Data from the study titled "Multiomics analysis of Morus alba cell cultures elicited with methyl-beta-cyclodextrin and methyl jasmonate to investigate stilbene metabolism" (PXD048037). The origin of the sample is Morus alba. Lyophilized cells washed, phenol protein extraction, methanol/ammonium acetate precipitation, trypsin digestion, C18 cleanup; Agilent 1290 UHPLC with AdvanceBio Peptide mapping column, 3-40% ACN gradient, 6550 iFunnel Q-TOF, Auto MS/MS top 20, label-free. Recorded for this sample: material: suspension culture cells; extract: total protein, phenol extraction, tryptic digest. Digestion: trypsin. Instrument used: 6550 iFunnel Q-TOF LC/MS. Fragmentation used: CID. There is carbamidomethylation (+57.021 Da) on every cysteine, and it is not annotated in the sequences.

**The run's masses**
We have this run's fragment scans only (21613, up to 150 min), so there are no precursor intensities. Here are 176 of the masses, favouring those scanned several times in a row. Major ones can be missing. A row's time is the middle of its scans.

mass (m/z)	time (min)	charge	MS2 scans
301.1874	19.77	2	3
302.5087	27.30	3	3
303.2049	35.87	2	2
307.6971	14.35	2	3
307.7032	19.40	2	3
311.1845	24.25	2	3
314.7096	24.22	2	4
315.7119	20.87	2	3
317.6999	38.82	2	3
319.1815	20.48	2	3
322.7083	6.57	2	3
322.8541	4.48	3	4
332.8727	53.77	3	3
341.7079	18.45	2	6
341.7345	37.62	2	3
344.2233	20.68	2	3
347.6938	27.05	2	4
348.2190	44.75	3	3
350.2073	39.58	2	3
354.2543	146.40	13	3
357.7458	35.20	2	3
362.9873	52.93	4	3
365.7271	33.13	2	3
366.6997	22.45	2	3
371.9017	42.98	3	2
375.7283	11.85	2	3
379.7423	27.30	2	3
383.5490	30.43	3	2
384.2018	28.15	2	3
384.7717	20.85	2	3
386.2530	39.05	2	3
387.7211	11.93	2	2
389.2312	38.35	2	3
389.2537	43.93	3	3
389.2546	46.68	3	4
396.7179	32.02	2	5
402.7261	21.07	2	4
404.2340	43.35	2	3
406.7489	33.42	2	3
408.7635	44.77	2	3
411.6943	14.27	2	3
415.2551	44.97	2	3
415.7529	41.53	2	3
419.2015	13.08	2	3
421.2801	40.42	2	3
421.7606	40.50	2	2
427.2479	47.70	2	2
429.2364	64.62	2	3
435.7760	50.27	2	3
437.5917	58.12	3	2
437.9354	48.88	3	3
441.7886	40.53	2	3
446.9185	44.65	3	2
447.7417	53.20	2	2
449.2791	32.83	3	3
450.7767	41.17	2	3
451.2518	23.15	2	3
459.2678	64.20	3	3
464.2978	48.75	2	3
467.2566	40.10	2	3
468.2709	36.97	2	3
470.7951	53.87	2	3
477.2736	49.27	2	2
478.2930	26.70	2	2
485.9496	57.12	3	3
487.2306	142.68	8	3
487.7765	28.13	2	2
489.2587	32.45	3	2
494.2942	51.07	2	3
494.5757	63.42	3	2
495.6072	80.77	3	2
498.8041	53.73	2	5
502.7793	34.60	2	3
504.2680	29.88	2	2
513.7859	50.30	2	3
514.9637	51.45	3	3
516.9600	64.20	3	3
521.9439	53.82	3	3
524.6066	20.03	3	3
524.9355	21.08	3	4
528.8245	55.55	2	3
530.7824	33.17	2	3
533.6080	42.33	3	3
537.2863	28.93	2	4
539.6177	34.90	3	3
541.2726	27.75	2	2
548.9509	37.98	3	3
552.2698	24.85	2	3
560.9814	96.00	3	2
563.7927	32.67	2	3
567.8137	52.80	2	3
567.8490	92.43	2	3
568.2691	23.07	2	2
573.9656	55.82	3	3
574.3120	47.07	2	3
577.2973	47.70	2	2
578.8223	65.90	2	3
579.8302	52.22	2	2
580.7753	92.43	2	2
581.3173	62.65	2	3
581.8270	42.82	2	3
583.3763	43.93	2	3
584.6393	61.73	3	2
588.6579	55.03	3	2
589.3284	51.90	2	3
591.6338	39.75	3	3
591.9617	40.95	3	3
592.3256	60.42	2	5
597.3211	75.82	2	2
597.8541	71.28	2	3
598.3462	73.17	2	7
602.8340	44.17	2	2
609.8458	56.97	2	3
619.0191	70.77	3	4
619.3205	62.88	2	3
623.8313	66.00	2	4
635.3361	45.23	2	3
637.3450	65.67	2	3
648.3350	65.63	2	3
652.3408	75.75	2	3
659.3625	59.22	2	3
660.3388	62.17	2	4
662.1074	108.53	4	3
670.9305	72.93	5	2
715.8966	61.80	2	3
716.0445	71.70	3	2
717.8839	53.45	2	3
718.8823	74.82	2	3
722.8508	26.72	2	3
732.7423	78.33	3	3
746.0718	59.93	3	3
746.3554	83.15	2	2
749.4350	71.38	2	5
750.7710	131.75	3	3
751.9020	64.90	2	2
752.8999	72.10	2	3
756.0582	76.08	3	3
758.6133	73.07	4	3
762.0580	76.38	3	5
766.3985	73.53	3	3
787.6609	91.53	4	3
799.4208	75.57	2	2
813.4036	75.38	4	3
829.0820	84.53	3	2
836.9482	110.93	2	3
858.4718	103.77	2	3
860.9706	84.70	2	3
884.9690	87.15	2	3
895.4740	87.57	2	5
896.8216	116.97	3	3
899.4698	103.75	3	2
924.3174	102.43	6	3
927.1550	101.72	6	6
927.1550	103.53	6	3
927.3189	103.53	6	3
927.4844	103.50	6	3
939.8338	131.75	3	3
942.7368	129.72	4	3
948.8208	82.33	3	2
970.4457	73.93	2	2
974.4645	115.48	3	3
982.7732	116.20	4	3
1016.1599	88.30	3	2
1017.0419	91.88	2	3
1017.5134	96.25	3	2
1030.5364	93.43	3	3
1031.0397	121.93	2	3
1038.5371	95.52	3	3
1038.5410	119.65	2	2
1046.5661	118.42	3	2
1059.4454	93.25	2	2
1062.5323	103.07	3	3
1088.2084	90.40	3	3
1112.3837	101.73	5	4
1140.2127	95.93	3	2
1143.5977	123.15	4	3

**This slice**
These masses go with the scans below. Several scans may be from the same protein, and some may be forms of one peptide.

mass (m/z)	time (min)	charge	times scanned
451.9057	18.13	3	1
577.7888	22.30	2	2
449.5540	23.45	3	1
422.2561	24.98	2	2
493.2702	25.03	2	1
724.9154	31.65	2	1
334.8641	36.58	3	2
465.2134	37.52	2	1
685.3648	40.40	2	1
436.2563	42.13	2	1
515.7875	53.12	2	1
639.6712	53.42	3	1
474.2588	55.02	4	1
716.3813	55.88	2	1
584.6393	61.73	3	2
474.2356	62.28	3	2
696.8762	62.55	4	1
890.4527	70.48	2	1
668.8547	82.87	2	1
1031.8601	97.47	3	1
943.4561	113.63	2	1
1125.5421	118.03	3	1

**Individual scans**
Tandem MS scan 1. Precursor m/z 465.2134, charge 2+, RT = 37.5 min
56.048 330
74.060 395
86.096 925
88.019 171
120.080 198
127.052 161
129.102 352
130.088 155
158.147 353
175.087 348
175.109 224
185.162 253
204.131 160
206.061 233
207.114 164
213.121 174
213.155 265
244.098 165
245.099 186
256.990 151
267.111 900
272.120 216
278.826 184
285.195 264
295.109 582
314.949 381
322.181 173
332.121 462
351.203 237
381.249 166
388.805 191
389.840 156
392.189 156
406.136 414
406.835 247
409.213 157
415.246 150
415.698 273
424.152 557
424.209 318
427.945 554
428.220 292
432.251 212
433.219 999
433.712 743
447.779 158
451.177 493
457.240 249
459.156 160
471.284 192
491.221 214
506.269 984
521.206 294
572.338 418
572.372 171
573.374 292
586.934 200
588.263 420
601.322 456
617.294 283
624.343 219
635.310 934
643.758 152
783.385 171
Best hit: M[Oxidation]FEPSFR
Estimated confidence: high, 90%
Other possibilities: none found
Assigned peaks: imm. F at 120.080, a2 at 267.111, b2 at 295.109, y2 at 322.181, y3-NH3 at 392.189, b3-H2O at 406.136, y3 at 409.213, b3 at 424.152, y4 at 506.269, b4 at 521.206, y5-H2O at 617.294, y5 at 635.310

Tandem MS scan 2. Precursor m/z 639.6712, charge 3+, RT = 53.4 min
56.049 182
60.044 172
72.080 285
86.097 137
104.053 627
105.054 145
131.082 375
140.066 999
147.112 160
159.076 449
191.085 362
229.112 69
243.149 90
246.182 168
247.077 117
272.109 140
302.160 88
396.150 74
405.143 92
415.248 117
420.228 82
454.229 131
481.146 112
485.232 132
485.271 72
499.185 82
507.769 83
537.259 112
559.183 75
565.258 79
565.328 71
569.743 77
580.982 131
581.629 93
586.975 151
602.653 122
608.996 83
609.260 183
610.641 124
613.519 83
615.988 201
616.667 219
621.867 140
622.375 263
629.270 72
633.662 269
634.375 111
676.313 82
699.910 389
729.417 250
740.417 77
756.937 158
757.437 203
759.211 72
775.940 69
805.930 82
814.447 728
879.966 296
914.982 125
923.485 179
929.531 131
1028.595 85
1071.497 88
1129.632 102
Best hit: ASMDNGVLTVTVPKEEVK
Estimated confidence: very high, 99%
Other possibilities: none found
Assigned peaks: imm. S at 60.044, imm. V at 72.080, imm. L/I at 86.097, imm. M at 104.053, a2 at 131.082, y1 at 147.112, b2 at 159.076, y2 at 246.182, b3-H2O at 272.109, b4 at 405.143, b6-NH3 at 559.183, y10 2+ at 565.328, y17 3+ at 615.988, y11 2+ at 621.867, parent-H2O 3+ at 633.662, y13 2+ at 699.910, y6 at 729.417, y14 2+ at 756.937, y14 2+ isotope at 757.437, y15-NH3 2+ at 805.930, y15 2+ at 814.447, y16 2+ at 879.966, y17-NH3 2+ at 914.982, y17 2+ at 923.485, y8 at 929.531, y9 at 1028.595, b11-H2O at 1071.497, y10 at 1129.632

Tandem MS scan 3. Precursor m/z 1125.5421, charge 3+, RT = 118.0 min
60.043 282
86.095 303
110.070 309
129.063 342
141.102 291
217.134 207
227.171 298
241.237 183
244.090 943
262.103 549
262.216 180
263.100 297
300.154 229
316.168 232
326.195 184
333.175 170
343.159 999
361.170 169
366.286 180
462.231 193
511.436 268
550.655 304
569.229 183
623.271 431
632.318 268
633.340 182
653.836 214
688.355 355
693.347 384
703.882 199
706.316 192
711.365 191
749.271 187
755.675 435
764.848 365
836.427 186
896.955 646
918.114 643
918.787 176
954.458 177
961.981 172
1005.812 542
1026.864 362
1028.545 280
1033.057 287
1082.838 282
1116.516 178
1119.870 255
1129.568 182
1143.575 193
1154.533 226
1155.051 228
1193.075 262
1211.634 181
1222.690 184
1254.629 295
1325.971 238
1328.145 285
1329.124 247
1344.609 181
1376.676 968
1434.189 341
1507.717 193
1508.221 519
Best hit: SSSVFDPFSLDVWDPFKDFSVHFPSELSR
Estimated confidence: high, 90%
Other possibilities: none found
Assigned peaks: imm. L/I at 86.095, imm. H at 110.070, b3-H2O at 244.090, b3 at 262.103, a4 at 333.175, b4-H2O at 343.159, b4 at 361.170, b6 at 623.271, y6 at 688.355, y15 2+ at 896.955, y16 2+ at 954.458, parent-NH3 3+ at 1119.870, y19 2+ at 1154.533, b21-H2O 2+ at 1193.075, y21 2+ at 1254.629, y22 2+ at 1328.145, y23 2+ at 1376.676, y24 2+ at 1434.189, y25 2+ at 1507.717, y25 2+ isotope at 1508.221

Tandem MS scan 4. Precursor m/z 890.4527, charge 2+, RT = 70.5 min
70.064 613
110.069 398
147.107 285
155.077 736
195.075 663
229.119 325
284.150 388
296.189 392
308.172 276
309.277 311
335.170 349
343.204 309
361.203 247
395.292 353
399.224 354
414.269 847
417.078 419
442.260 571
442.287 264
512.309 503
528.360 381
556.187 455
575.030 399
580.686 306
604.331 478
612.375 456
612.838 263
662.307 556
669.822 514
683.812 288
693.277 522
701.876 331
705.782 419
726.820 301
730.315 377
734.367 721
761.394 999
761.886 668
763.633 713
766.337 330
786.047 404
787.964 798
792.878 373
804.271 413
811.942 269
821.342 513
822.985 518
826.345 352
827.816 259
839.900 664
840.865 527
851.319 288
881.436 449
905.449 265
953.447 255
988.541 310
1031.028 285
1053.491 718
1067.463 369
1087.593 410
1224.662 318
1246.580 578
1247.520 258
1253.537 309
Best hit: [Formyl]-ETPEAHVFQADLPGLK
Estimated confidence: low, 60%
Other possibilities: ET[Formyl]PEAHVFQADLPGLK, very low, 25%
Assigned peaks for the leading candidate: imm. P at 70.064, imm. H at 110.069, internal AHV at 308.172, y4 at 414.269, y11-NH3 2+ at 604.331, y11 2+ at 612.838, b12 2+ at 683.812, b6 at 693.277, y14 2+ at 761.394, parent-H2O 2+ at 881.436, y9 at 988.541, b9 at 1067.463, y10 at 1087.593, y11 at 1224.662, b11 at 1253.537

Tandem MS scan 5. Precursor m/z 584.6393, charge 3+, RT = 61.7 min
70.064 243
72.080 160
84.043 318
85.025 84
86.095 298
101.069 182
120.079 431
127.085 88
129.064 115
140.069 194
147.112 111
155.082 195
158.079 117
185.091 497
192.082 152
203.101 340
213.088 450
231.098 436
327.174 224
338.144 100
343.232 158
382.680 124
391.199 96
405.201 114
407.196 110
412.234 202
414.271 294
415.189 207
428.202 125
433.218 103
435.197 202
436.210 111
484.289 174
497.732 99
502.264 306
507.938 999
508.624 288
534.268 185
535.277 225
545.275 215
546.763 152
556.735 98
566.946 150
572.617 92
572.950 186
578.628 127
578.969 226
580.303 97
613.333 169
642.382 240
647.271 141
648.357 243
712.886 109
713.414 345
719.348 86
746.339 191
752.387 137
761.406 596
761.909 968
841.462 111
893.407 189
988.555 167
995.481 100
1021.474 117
Best hit: ETPEAHVFQADLPGLK
Estimated confidence: very high, 99%
Other possibilities: none found
Assigned peaks: imm. P at 70.064, imm. V at 72.080, imm. E-H2O at 84.043, imm. L/I at 86.095, imm. Q at 101.069, imm. F at 120.079, internal PG-CO at 127.085, y1 at 147.112, internal PG at 155.082, a2 at 203.101, b2-H2O at 213.088, b2 at 231.098, internal EAH at 338.144, b7 2+ at 382.680, y8-H2O 2+ at 412.234, y4 at 414.271, internal PEAH at 435.197, y14 3+ at 507.938, internal PEAHV at 534.268, b10-H2O 2+ at 546.763, parent-H2O 3+ at 578.628, parent-NH3 3+ at 578.969, y6 at 642.382, b6-H2O at 647.271, y12 2+ at 648.357, y13 2+ at 712.886, y7 at 713.414, b7-H2O at 746.339, y14-H2O 2+ at 752.387, y14 2+ at 761.406, y14 2+ isotope at 761.909, y8 at 841.462, b8-H2O at 893.407, y9 at 988.555, b9-H2O at 1021.474

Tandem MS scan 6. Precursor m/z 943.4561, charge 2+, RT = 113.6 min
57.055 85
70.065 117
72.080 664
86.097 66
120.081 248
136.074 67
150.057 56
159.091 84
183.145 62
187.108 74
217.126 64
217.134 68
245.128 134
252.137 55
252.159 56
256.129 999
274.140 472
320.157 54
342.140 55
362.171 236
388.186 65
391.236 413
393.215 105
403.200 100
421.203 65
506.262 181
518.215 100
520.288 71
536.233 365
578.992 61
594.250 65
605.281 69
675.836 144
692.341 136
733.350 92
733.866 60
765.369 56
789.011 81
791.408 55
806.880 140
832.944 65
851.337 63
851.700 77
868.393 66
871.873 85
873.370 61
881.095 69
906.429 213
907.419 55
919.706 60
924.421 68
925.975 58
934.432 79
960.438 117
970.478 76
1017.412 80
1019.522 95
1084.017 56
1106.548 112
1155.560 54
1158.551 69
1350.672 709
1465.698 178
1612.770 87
Best hit: SSVFDPFSLDVWDPFK
Estimated confidence: very high, 99%
Other possibilities: none found
Assigned peaks: imm. P at 70.065, imm. V at 72.080, imm. L/I at 86.097, imm. F at 120.081, imm. W at 159.091, internal SV at 187.108, internal PF-CO at 217.134, internal PF at 245.128, b3-H2O at 256.129, b3 at 274.140, internal VFD at 362.171, y3 at 391.236, a4 at 393.215, b4-H2O at 403.200, b4 at 421.203, y4 at 506.262, b5-H2O at 518.215, b5 at 536.233, y11 2+ at 675.836, y5 at 692.341, y12 2+ at 733.350, y6 at 791.408, y13 2+ at 806.880, y7 at 906.429, parent-H2O 2+ at 934.432, y8 at 1019.522, y9 at 1106.548, y11 at 1350.672, y12 at 1465.698, y13 at 1612.770

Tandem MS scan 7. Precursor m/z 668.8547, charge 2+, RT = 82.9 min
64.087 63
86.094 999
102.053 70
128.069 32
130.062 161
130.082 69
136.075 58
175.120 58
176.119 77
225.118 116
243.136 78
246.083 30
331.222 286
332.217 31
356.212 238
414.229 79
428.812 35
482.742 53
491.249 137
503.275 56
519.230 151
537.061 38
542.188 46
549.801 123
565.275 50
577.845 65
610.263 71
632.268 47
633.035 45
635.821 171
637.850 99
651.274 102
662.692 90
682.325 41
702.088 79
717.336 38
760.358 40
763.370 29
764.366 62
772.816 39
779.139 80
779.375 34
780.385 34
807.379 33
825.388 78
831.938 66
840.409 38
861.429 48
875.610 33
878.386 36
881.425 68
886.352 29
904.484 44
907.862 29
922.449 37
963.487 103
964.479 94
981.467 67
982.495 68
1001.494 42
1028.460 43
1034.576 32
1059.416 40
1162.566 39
Best hit: [Acetyl]-SLIPSFFDGRR
Estimated confidence: high, 90%
Other possibilities: none found
Assigned peaks: imm. L/I at 86.094, y1 at 175.120, b2 at 243.136, y2 at 331.222, b3 at 356.212, y8-NH3 2+ at 482.742, y8 2+ at 491.249, y4 at 503.275, y6-NH3 at 780.385, y8-H2O at 963.487, y8-NH3 at 964.479

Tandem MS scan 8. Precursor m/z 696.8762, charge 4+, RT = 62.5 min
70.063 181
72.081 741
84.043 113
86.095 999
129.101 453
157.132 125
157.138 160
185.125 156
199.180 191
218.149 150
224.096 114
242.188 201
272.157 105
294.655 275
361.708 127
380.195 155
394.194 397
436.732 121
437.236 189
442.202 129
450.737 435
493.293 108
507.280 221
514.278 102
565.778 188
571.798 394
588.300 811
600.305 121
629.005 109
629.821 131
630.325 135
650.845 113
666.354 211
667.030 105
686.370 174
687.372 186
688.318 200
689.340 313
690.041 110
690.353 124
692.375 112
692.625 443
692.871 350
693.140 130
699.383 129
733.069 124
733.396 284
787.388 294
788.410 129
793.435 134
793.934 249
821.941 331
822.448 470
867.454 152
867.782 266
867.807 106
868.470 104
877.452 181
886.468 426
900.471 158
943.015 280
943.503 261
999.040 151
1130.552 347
Best hit: ALNDHHVLLEGTLLKPNMVTPGSEAK
Estimated confidence: very high, 99%
Other possibilities: none found
Assigned peaks: imm. P at 70.063, imm. V at 72.081, imm. L/I at 86.095, y1-H2O at 129.101, a2 at 157.132, b2 at 185.125, y2 at 218.149, internal LK at 242.188, y6 2+ at 294.655, b7 2+ at 394.194, b8 2+ at 450.737, b9 2+ at 507.280, y11 2+ at 565.778, b10 2+ at 571.798, y6 at 588.300, b11 2+ at 600.305, y18 3+ at 629.005, y12 2+ at 629.821, y12 2+ isotope at 630.325, b12 2+ at 650.845, b18 3+ at 666.354, y13 2+ at 686.370, b6 at 688.318, y7 at 689.340, parent-H2O 4+ at 692.375, parent-NH3 4+ at 692.625, parent-NH3 4+ isotope at 692.871, b19 3+ at 699.383, b20 3+ at 733.069, b7 at 787.388, y8 at 788.410, y15 2+ at 793.435, y15 2+ isotope at 793.934, y16 2+ at 821.941, y16 2+ isotope at 822.448, y24 3+ at 867.454, y24 3+ isotope at 867.782, y17-H2O 2+ at 877.452, y17 2+ at 886.468, b8 at 900.471, y18 2+ at 943.015, b18 2+ at 999.040, y11 at 1130.552

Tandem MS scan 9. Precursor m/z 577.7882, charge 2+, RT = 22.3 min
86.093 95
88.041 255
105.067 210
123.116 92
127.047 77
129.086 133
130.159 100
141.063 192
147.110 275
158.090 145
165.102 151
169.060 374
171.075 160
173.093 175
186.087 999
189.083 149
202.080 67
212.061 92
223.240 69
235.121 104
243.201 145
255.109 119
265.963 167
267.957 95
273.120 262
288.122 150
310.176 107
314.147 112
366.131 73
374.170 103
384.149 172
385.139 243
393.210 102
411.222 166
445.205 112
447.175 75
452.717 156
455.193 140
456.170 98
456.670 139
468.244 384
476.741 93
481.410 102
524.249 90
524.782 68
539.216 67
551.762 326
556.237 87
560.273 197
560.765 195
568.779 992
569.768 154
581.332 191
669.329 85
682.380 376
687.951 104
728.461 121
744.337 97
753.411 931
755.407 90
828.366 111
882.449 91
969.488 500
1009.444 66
Best hit: ANSEATLGTYK
Estimated confidence: very high, 99%
Other possibilities: none found
Assigned peaks: a2 at 158.090, b2-NH3 at 169.060, internal AT at 173.093, b2 at 186.087, internal NS at 202.080, b3-H2O at 255.109, b3 at 273.120, y2 at 310.176, b4-H2O at 384.149, b4-NH3 at 385.139, y3-H2O at 393.210, y3 at 411.222, b5-H2O at 455.193, b5-NH3 at 456.170, y4 at 468.244, y9-NH3 2+ at 476.741, b6-H2O at 556.237, parent-H2O 2+ at 568.779, y5 at 581.332, b7-H2O at 669.329, y6 at 682.380, y7 at 753.411, b9-NH3 at 828.366, y8 at 882.449, y9 at 969.488

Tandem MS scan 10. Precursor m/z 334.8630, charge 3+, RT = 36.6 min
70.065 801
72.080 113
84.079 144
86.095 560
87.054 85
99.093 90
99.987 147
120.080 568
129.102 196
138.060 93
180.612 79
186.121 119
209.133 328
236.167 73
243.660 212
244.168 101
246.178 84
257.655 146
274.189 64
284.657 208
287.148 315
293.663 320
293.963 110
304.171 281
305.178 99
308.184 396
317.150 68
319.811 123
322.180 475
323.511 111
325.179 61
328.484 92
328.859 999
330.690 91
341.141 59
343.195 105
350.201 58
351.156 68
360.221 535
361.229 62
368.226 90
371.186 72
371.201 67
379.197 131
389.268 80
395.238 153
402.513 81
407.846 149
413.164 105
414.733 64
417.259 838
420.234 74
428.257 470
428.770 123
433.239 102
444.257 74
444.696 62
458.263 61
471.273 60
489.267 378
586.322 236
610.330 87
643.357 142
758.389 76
Best hit: FRLPENVK
Estimated confidence: very high, 99%
Other possibilities: none found
Assigned peaks: imm. P at 70.065, imm. V at 72.080, imm. K-NH3 at 84.079, imm. L/I at 86.095, imm. N at 87.054, imm. F at 120.080, y1-H2O at 129.102, y3 2+ at 180.612, b3 2+ at 209.133, y2 at 246.178, b4 2+ at 257.655, y5-H2O 2+ at 284.657, b2-NH3 at 287.148, y5 2+ at 293.663, b2 at 304.171, b5 2+ at 322.180, parent-H2O 3+ at 328.859, internal PEN at 341.141, y3-NH3 at 343.195, y6 2+ at 350.201, y3 at 360.221, b6 2+ at 379.197, a3 at 389.268, b3 at 417.259, y7 2+ at 428.257, y4 at 489.267, y5 at 586.322, b5 at 643.357

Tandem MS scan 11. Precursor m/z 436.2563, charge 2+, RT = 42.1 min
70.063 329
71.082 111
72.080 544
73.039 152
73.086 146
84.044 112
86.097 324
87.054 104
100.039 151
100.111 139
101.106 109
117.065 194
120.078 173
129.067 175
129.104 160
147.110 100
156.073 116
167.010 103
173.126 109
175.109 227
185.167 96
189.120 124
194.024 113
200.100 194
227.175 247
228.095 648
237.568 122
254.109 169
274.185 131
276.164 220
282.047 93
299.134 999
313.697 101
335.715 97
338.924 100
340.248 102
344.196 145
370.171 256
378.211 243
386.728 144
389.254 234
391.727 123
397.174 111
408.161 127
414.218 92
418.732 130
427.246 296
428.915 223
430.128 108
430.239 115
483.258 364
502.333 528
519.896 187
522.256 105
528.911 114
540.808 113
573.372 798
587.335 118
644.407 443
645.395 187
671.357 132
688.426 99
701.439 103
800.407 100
Best hit: [Formyl]-AQAALLTR
Estimated confidence: high, 90%
Other possibilities: none found
Assigned peaks: imm. Q-NH3 at 84.044, imm. L/I at 86.097, b1 at 100.039, a2 at 200.100, internal LL at 227.175, b2 at 228.095, y2 at 276.164, b3 at 299.134, y6-H2O 2+ at 313.697, b4 at 370.171, y3 at 389.254, parent-H2O 2+ at 427.246, b5 at 483.258, y4 at 502.333, y5 at 573.372, y6 at 644.407

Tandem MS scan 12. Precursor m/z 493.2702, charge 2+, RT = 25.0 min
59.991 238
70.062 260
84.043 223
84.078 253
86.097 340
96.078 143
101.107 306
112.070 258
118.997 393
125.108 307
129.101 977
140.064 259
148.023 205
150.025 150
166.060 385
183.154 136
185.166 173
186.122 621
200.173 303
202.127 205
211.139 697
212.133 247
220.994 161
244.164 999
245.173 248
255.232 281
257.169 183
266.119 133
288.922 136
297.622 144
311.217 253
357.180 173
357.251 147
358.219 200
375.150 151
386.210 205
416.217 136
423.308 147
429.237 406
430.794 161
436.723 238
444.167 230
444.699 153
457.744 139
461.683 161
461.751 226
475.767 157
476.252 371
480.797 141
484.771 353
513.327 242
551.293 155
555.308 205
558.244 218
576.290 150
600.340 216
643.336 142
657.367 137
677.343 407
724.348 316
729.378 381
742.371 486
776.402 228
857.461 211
Best hit: AGKEENIPK
Estimated confidence: very high, 99%
Other possibilities: none found
Assigned peaks: imm. E-H2O at 84.043, imm. L/I at 86.097, imm. K at 101.107, y1-H2O at 129.101, y2 at 244.164, y3 at 357.251, b4 at 386.210, y7 2+ at 429.237, y8 2+ at 457.744, y5 at 600.340, b7-H2O at 724.348, y6 at 729.378, b7 at 742.371, y7 at 857.461

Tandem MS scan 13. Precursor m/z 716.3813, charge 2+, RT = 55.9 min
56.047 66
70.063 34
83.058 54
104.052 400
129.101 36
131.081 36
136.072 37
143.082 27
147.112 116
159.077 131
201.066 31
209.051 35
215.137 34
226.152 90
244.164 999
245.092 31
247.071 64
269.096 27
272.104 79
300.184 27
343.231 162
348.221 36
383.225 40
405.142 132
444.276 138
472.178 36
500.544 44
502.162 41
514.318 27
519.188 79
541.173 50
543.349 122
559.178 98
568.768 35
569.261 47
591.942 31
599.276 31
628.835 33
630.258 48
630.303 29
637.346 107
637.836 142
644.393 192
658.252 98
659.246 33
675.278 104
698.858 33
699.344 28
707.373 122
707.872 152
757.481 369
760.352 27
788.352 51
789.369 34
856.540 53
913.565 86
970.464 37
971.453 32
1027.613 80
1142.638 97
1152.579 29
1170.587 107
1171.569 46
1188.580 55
Relative to scan 2, the neutral mass is about 485.24 Da lighter. Shared peaks include that scan's b2, b4 and y1. Shifted by that mass, divided by the ion's charge: scan 2's y8 to 444.276 (y4 here), y9 to 543.349 (y5 here), y10 to 644.393 (y6 here), y14 2+ to 514.318 (y10 2+ here), y16 2+ to 637.346 (y12 2+ here).
Best hit: ASMDNGVLTVTVPK
Estimated confidence: very high, 99%
Other possibilities: none found
Assigned peaks: imm. P at 70.063, imm. M at 104.052, y1-H2O at 129.101, a2 at 131.081, y1 at 147.112, b2 at 159.077, internal LT at 215.137, y2-H2O at 226.152, y2 at 244.164, b3-H2O at 272.104, y3 at 343.231, b4 at 405.142, y4 at 444.276, b5-NH3 at 502.162, y10 2+ at 514.318, b5 at 519.188, y5 at 543.349, b6-NH3 at 559.178, y12-NH3 2+ at 628.835, y12 2+ at 637.346, y6 at 644.393, b7-NH3 at 658.252, b7 at 675.278, parent-H2O 2+ at 707.373, parent-NH3 2+ at 707.872, y7 at 757.481, b8 at 788.352, y8 at 856.540, y9 at 913.565, b10-H2O at 970.464, b10-NH3 at 971.453, y10 at 1027.613, y11 at 1142.638, b12-H2O at 1170.587, b12-NH3 at 1171.569, b12 at 1188.580

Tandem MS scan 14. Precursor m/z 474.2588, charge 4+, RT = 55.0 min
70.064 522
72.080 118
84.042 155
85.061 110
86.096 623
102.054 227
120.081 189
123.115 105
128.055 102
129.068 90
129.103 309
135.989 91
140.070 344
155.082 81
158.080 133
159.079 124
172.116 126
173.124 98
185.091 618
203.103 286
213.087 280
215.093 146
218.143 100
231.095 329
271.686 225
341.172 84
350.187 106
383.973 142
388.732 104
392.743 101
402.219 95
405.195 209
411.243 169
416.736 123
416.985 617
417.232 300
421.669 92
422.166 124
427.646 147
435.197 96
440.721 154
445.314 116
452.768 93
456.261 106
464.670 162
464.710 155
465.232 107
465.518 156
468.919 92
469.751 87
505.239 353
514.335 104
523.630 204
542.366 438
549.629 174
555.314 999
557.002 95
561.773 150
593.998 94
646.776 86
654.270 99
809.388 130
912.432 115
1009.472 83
Best hit: no reliable match

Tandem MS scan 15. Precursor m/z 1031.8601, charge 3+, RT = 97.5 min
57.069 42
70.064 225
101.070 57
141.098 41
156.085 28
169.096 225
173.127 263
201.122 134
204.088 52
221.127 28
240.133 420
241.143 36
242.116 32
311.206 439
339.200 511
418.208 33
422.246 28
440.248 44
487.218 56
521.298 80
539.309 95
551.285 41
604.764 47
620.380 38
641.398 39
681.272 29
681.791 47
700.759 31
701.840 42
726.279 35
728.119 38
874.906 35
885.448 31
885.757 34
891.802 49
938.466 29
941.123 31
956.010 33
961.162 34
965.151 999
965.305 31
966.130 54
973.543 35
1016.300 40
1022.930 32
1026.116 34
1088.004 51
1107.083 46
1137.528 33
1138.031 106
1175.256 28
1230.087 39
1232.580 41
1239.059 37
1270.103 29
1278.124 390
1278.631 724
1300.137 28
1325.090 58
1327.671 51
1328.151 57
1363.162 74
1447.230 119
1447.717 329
Best hit: none found

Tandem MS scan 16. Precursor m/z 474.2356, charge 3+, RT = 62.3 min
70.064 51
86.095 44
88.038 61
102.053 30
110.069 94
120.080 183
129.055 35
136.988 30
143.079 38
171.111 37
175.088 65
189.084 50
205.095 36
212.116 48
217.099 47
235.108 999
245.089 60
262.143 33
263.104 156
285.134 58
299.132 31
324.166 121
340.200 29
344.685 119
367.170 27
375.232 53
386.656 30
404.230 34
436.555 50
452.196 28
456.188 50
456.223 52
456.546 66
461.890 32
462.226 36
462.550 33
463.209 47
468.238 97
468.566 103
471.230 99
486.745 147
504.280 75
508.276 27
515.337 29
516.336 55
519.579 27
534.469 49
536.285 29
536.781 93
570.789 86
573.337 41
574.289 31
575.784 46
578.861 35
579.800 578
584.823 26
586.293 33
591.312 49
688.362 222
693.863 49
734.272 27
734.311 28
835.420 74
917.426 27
Best hit: DFSVHFPSELSR
Estimated confidence: very high, 99%
Other possibilities: none found
Assigned peaks: imm. P at 70.064, imm. L/I at 86.095, a1 at 88.038, imm. H at 110.069, imm. F at 120.080, a2 at 235.108, b2-H2O at 245.089, b2 at 263.104, internal HF at 285.134, internal SVH at 324.166, y6 2+ at 344.685, b6 2+ at 367.170, y3 at 375.232, y8 2+ at 486.745, y4 at 504.280, y9 2+ at 536.285, y10-H2O 2+ at 570.789, y5-NH3 at 574.289, y10 2+ at 579.800, y5 at 591.312, y6 at 688.362, b8 at 917.426

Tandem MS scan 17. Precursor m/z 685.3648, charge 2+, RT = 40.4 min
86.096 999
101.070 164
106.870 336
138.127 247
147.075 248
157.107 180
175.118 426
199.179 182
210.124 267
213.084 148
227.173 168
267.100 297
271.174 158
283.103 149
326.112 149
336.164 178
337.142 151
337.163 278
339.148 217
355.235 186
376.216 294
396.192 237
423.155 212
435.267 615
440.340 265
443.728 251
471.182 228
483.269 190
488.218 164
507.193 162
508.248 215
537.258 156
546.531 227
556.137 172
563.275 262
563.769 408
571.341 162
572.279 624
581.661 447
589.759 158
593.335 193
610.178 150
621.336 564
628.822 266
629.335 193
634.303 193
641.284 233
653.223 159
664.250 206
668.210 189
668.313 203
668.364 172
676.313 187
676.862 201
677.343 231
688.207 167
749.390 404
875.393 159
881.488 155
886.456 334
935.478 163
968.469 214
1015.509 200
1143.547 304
Best hit: LIQEHQADFLR
Estimated confidence: very high, 99%
Other possibilities: none found
Assigned peaks: imm. L/I at 86.096, imm. Q at 101.070, y1-H2O at 157.107, y1 at 175.118, a2 at 199.179, b2 at 227.173, y2-NH3 at 271.174, internal HQA at 337.163, b3 at 355.235, y3 at 435.267, y7 2+ at 443.728, y8 2+ at 508.248, y9-H2O 2+ at 563.275, y9-NH3 2+ at 563.769, y9 2+ at 572.279, a5 at 593.335, b5 at 621.336, y10 2+ at 628.822, parent-NH3 2+ at 676.862, b6 at 749.390, y7 at 886.456, y8 at 1015.509, y9 at 1143.547

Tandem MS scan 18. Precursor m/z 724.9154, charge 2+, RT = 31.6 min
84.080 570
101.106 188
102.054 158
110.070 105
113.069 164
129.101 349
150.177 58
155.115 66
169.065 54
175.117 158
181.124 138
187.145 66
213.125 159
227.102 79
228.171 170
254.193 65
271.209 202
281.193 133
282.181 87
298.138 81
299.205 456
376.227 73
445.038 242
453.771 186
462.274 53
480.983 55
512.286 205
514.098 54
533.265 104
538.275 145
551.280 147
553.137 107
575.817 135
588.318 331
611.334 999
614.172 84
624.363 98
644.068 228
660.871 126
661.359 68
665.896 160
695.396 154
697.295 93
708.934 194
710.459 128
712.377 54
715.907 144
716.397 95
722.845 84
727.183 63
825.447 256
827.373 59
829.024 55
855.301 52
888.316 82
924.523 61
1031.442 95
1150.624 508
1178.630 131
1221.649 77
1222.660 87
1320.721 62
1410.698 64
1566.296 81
Best hit: KVAPEVIAEHTVR
Estimated confidence: very high, 99%
Other possibilities: none found
Assigned peaks: imm. K-NH3 at 84.080, a1 at 101.106, imm. E at 102.054, imm. H at 110.070, y1 at 175.117, internal PE at 227.102, b2 at 228.171, a3 at 271.209, b3-H2O at 281.193, b3-NH3 at 282.181, internal APE at 298.138, b3 at 299.205, y4 at 512.286, y10 2+ at 575.817, b11 2+ at 588.318, y11 2+ at 611.334, b6 at 624.363, y12 2+ at 660.871, y6 at 712.377, parent-H2O 2+ at 715.907, parent-NH3 2+ at 716.397, y7 at 825.447, y8 at 924.523, y10 at 1150.624, y11 at 1221.649, y11 isotope at 1222.660, y12 at 1320.721

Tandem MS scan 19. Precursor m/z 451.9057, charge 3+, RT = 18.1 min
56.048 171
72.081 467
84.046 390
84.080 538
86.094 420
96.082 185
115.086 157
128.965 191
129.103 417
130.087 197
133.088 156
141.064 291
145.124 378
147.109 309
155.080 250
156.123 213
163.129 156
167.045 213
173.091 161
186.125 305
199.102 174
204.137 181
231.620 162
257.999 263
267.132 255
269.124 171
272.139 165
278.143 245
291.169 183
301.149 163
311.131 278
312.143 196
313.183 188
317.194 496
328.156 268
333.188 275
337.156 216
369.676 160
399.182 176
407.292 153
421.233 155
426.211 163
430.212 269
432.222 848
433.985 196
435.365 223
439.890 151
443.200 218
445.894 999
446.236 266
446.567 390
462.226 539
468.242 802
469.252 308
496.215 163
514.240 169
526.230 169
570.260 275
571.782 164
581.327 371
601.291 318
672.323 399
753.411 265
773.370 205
Relative to scan 9, this peptide measures about 199.13 Da heavier. Shared peaks include scan 9's y4, y5 and y7.
Best hit: AKANSEATLGTYK
Estimated confidence: high, 90%
Other possibilities: none found
Assigned peaks: imm. K-NH3 at 84.080, imm. L/I at 86.094, y1-H2O at 129.103, y1-NH3 at 130.087, y1 at 147.109, y5 2+ at 291.169, b6 2+ at 301.149, b7-NH3 2+ at 328.156, parent-H2O 3+ at 445.894, y4 at 468.242, y5 at 581.327, b6 at 601.291, b7 at 672.323, y7 at 753.411, b8 at 773.370

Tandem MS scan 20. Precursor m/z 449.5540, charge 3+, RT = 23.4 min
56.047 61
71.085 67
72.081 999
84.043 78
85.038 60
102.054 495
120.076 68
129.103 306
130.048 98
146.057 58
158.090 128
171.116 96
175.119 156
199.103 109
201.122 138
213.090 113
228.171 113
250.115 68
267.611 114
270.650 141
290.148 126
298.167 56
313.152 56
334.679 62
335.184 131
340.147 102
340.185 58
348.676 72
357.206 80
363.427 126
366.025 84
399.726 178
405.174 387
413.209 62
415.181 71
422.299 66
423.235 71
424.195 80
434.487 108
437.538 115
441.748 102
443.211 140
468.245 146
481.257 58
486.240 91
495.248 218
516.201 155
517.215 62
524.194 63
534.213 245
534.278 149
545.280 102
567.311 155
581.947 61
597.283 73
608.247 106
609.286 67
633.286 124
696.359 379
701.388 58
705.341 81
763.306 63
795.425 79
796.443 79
Best hit: EEVKVEVEDDR
Estimated confidence: very high, 99%
Other possibilities: none found
Assigned peaks: imm. V at 72.081, imm. E-H2O at 84.043, a1 at 102.054, y1-NH3 at 158.090, y1 at 175.119, internal VK at 228.171, y4 2+ at 267.611, y2 at 290.148, b3-H2O at 340.147, b6-H2O 2+ at 348.676, y3 at 405.174, b4-H2O at 468.245, y8-H2O 2+ at 486.240, y8 2+ at 495.248, y4-H2O at 516.201, y4 at 534.213, b5-H2O at 567.311, y5 at 633.286, b6-H2O at 696.359, b7-H2O at 795.425

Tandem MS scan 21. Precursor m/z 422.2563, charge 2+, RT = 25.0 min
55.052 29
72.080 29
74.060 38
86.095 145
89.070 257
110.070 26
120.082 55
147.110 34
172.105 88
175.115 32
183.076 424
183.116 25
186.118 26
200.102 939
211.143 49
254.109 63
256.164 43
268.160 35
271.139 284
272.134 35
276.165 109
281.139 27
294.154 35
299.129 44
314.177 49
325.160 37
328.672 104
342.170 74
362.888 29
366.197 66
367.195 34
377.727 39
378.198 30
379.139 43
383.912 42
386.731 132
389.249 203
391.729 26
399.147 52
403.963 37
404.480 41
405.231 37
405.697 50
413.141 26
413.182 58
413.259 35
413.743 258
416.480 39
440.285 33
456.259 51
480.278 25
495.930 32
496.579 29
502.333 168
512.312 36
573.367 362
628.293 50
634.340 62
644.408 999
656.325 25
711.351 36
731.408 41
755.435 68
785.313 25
Relative to scan 11, this peptide measures about 28.00 Da lighter. Shared peaks include scan 11's y2, y3, y4, y5 and y6. Moved by the same mass: that scan's b3 to 271.139.
Best hit: AQAALLTR
Estimated confidence: very high, 99%
Other possibilities: none found
Assigned peaks: imm. T at 74.060, imm. L/I at 86.095, a2 at 172.105, b2-NH3 at 183.076, b2 at 200.102, b3-NH3 at 254.109, internal AAL at 256.164, b3 at 271.139, y2 at 276.165, y7-H2O 2+ at 377.727, y3 at 389.249, parent-NH3 2+ at 413.743, y4 at 502.333, y5 at 573.367, y6 at 644.408, y7-NH3 at 755.435

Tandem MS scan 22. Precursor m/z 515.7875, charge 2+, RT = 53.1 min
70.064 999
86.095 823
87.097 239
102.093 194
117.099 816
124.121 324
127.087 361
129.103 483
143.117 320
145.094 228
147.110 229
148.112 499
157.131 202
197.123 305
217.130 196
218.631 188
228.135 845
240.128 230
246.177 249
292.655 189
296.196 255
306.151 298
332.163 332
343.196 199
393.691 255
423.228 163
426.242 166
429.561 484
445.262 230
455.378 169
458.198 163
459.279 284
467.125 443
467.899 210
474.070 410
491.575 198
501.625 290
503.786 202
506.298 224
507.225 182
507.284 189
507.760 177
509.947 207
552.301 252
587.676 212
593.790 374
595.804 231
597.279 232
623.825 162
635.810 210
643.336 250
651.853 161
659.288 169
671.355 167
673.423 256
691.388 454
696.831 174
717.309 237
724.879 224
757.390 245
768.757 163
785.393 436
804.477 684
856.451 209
Best hit: no reliable match

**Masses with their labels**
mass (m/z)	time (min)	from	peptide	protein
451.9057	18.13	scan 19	AKANSEATLGTYK	Fructose-bisphosphate aldolase (W9R450)
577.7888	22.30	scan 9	ANSEATLGTYK	Fructose-bisphosphate aldolase (W9R450)
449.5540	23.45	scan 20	EEVKVEVEDDR	SHSP domain-containing protein (W9QE87)
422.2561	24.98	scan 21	AQAALLTR	Fructose-bisphosphate aldolase (W9R450)
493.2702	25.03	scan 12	AGKEENIPK	Fructose-bisphosphate aldolase (W9R450)
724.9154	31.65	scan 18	KVAPEVIAEHTVR	Fructose-bisphosphate aldolase (W9R450)
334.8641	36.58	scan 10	FRLPENVK	SHSP domain-containing protein (W9QE87)
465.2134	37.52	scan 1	M[Oxidation]FEPSFR	31 kDa ribonucleoprotein (W9RV57)
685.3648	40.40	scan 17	LIQEHQADFLR	Ubiquitin receptor RAD23 (W9SB85)
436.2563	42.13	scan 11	[Formyl]-AQAALLTR	Fructose-bisphosphate aldolase (W9R450)
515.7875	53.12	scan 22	unlabelled	-
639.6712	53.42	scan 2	ASMDNGVLTVTVPKEEVK	SHSP domain-containing protein (W9QE87)
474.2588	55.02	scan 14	unlabelled	-
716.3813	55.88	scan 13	ASMDNGVLTVTVPK	SHSP domain-containing protein (W9QE87)
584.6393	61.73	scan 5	ETPEAHVFQADLPGLK	SHSP domain-containing protein (W9QE87)
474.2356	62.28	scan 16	DFSVHFPSELSR	SHSP domain-containing protein (W9QE87)
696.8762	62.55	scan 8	ALNDHHVLLEGTLLKPNMVTPGSEAK	Fructose-bisphosphate aldolase (W9R450)
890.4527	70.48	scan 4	[Formyl]-ETPEAHVFQADLPGLK (site uncertain)	SHSP domain-containing protein (W9QE87)
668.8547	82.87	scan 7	[Acetyl]-SLIPSFFDGRR	a variant or close relative of SHSP domain-containing protein (W9QE87)
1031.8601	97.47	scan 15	unlabelled	-
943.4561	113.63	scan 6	SSVFDPFSLDVWDPFK	SHSP domain-containing protein (W9QE87)
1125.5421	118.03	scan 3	SSSVFDPFSLDVWDPFKDFSVHFPSELSR	SHSP domain-containing protein (W9QE87)

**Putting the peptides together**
- Scans 2, 3, 4, 5, 6, 7, 10, 13, 16 and 20: 9 peptides of SHSP domain-containing protein (L484_006026, W9QE87, Morus notabilis) or of its close relatives.
- Scans 8, 9, 11, 12, 18, 19 and 21: 6 peptides of Fructose-bisphosphate aldolase (L484_013807, W9R450, Morus notabilis). These scans cover residues 211-249 and 309-338 of its 358 residues.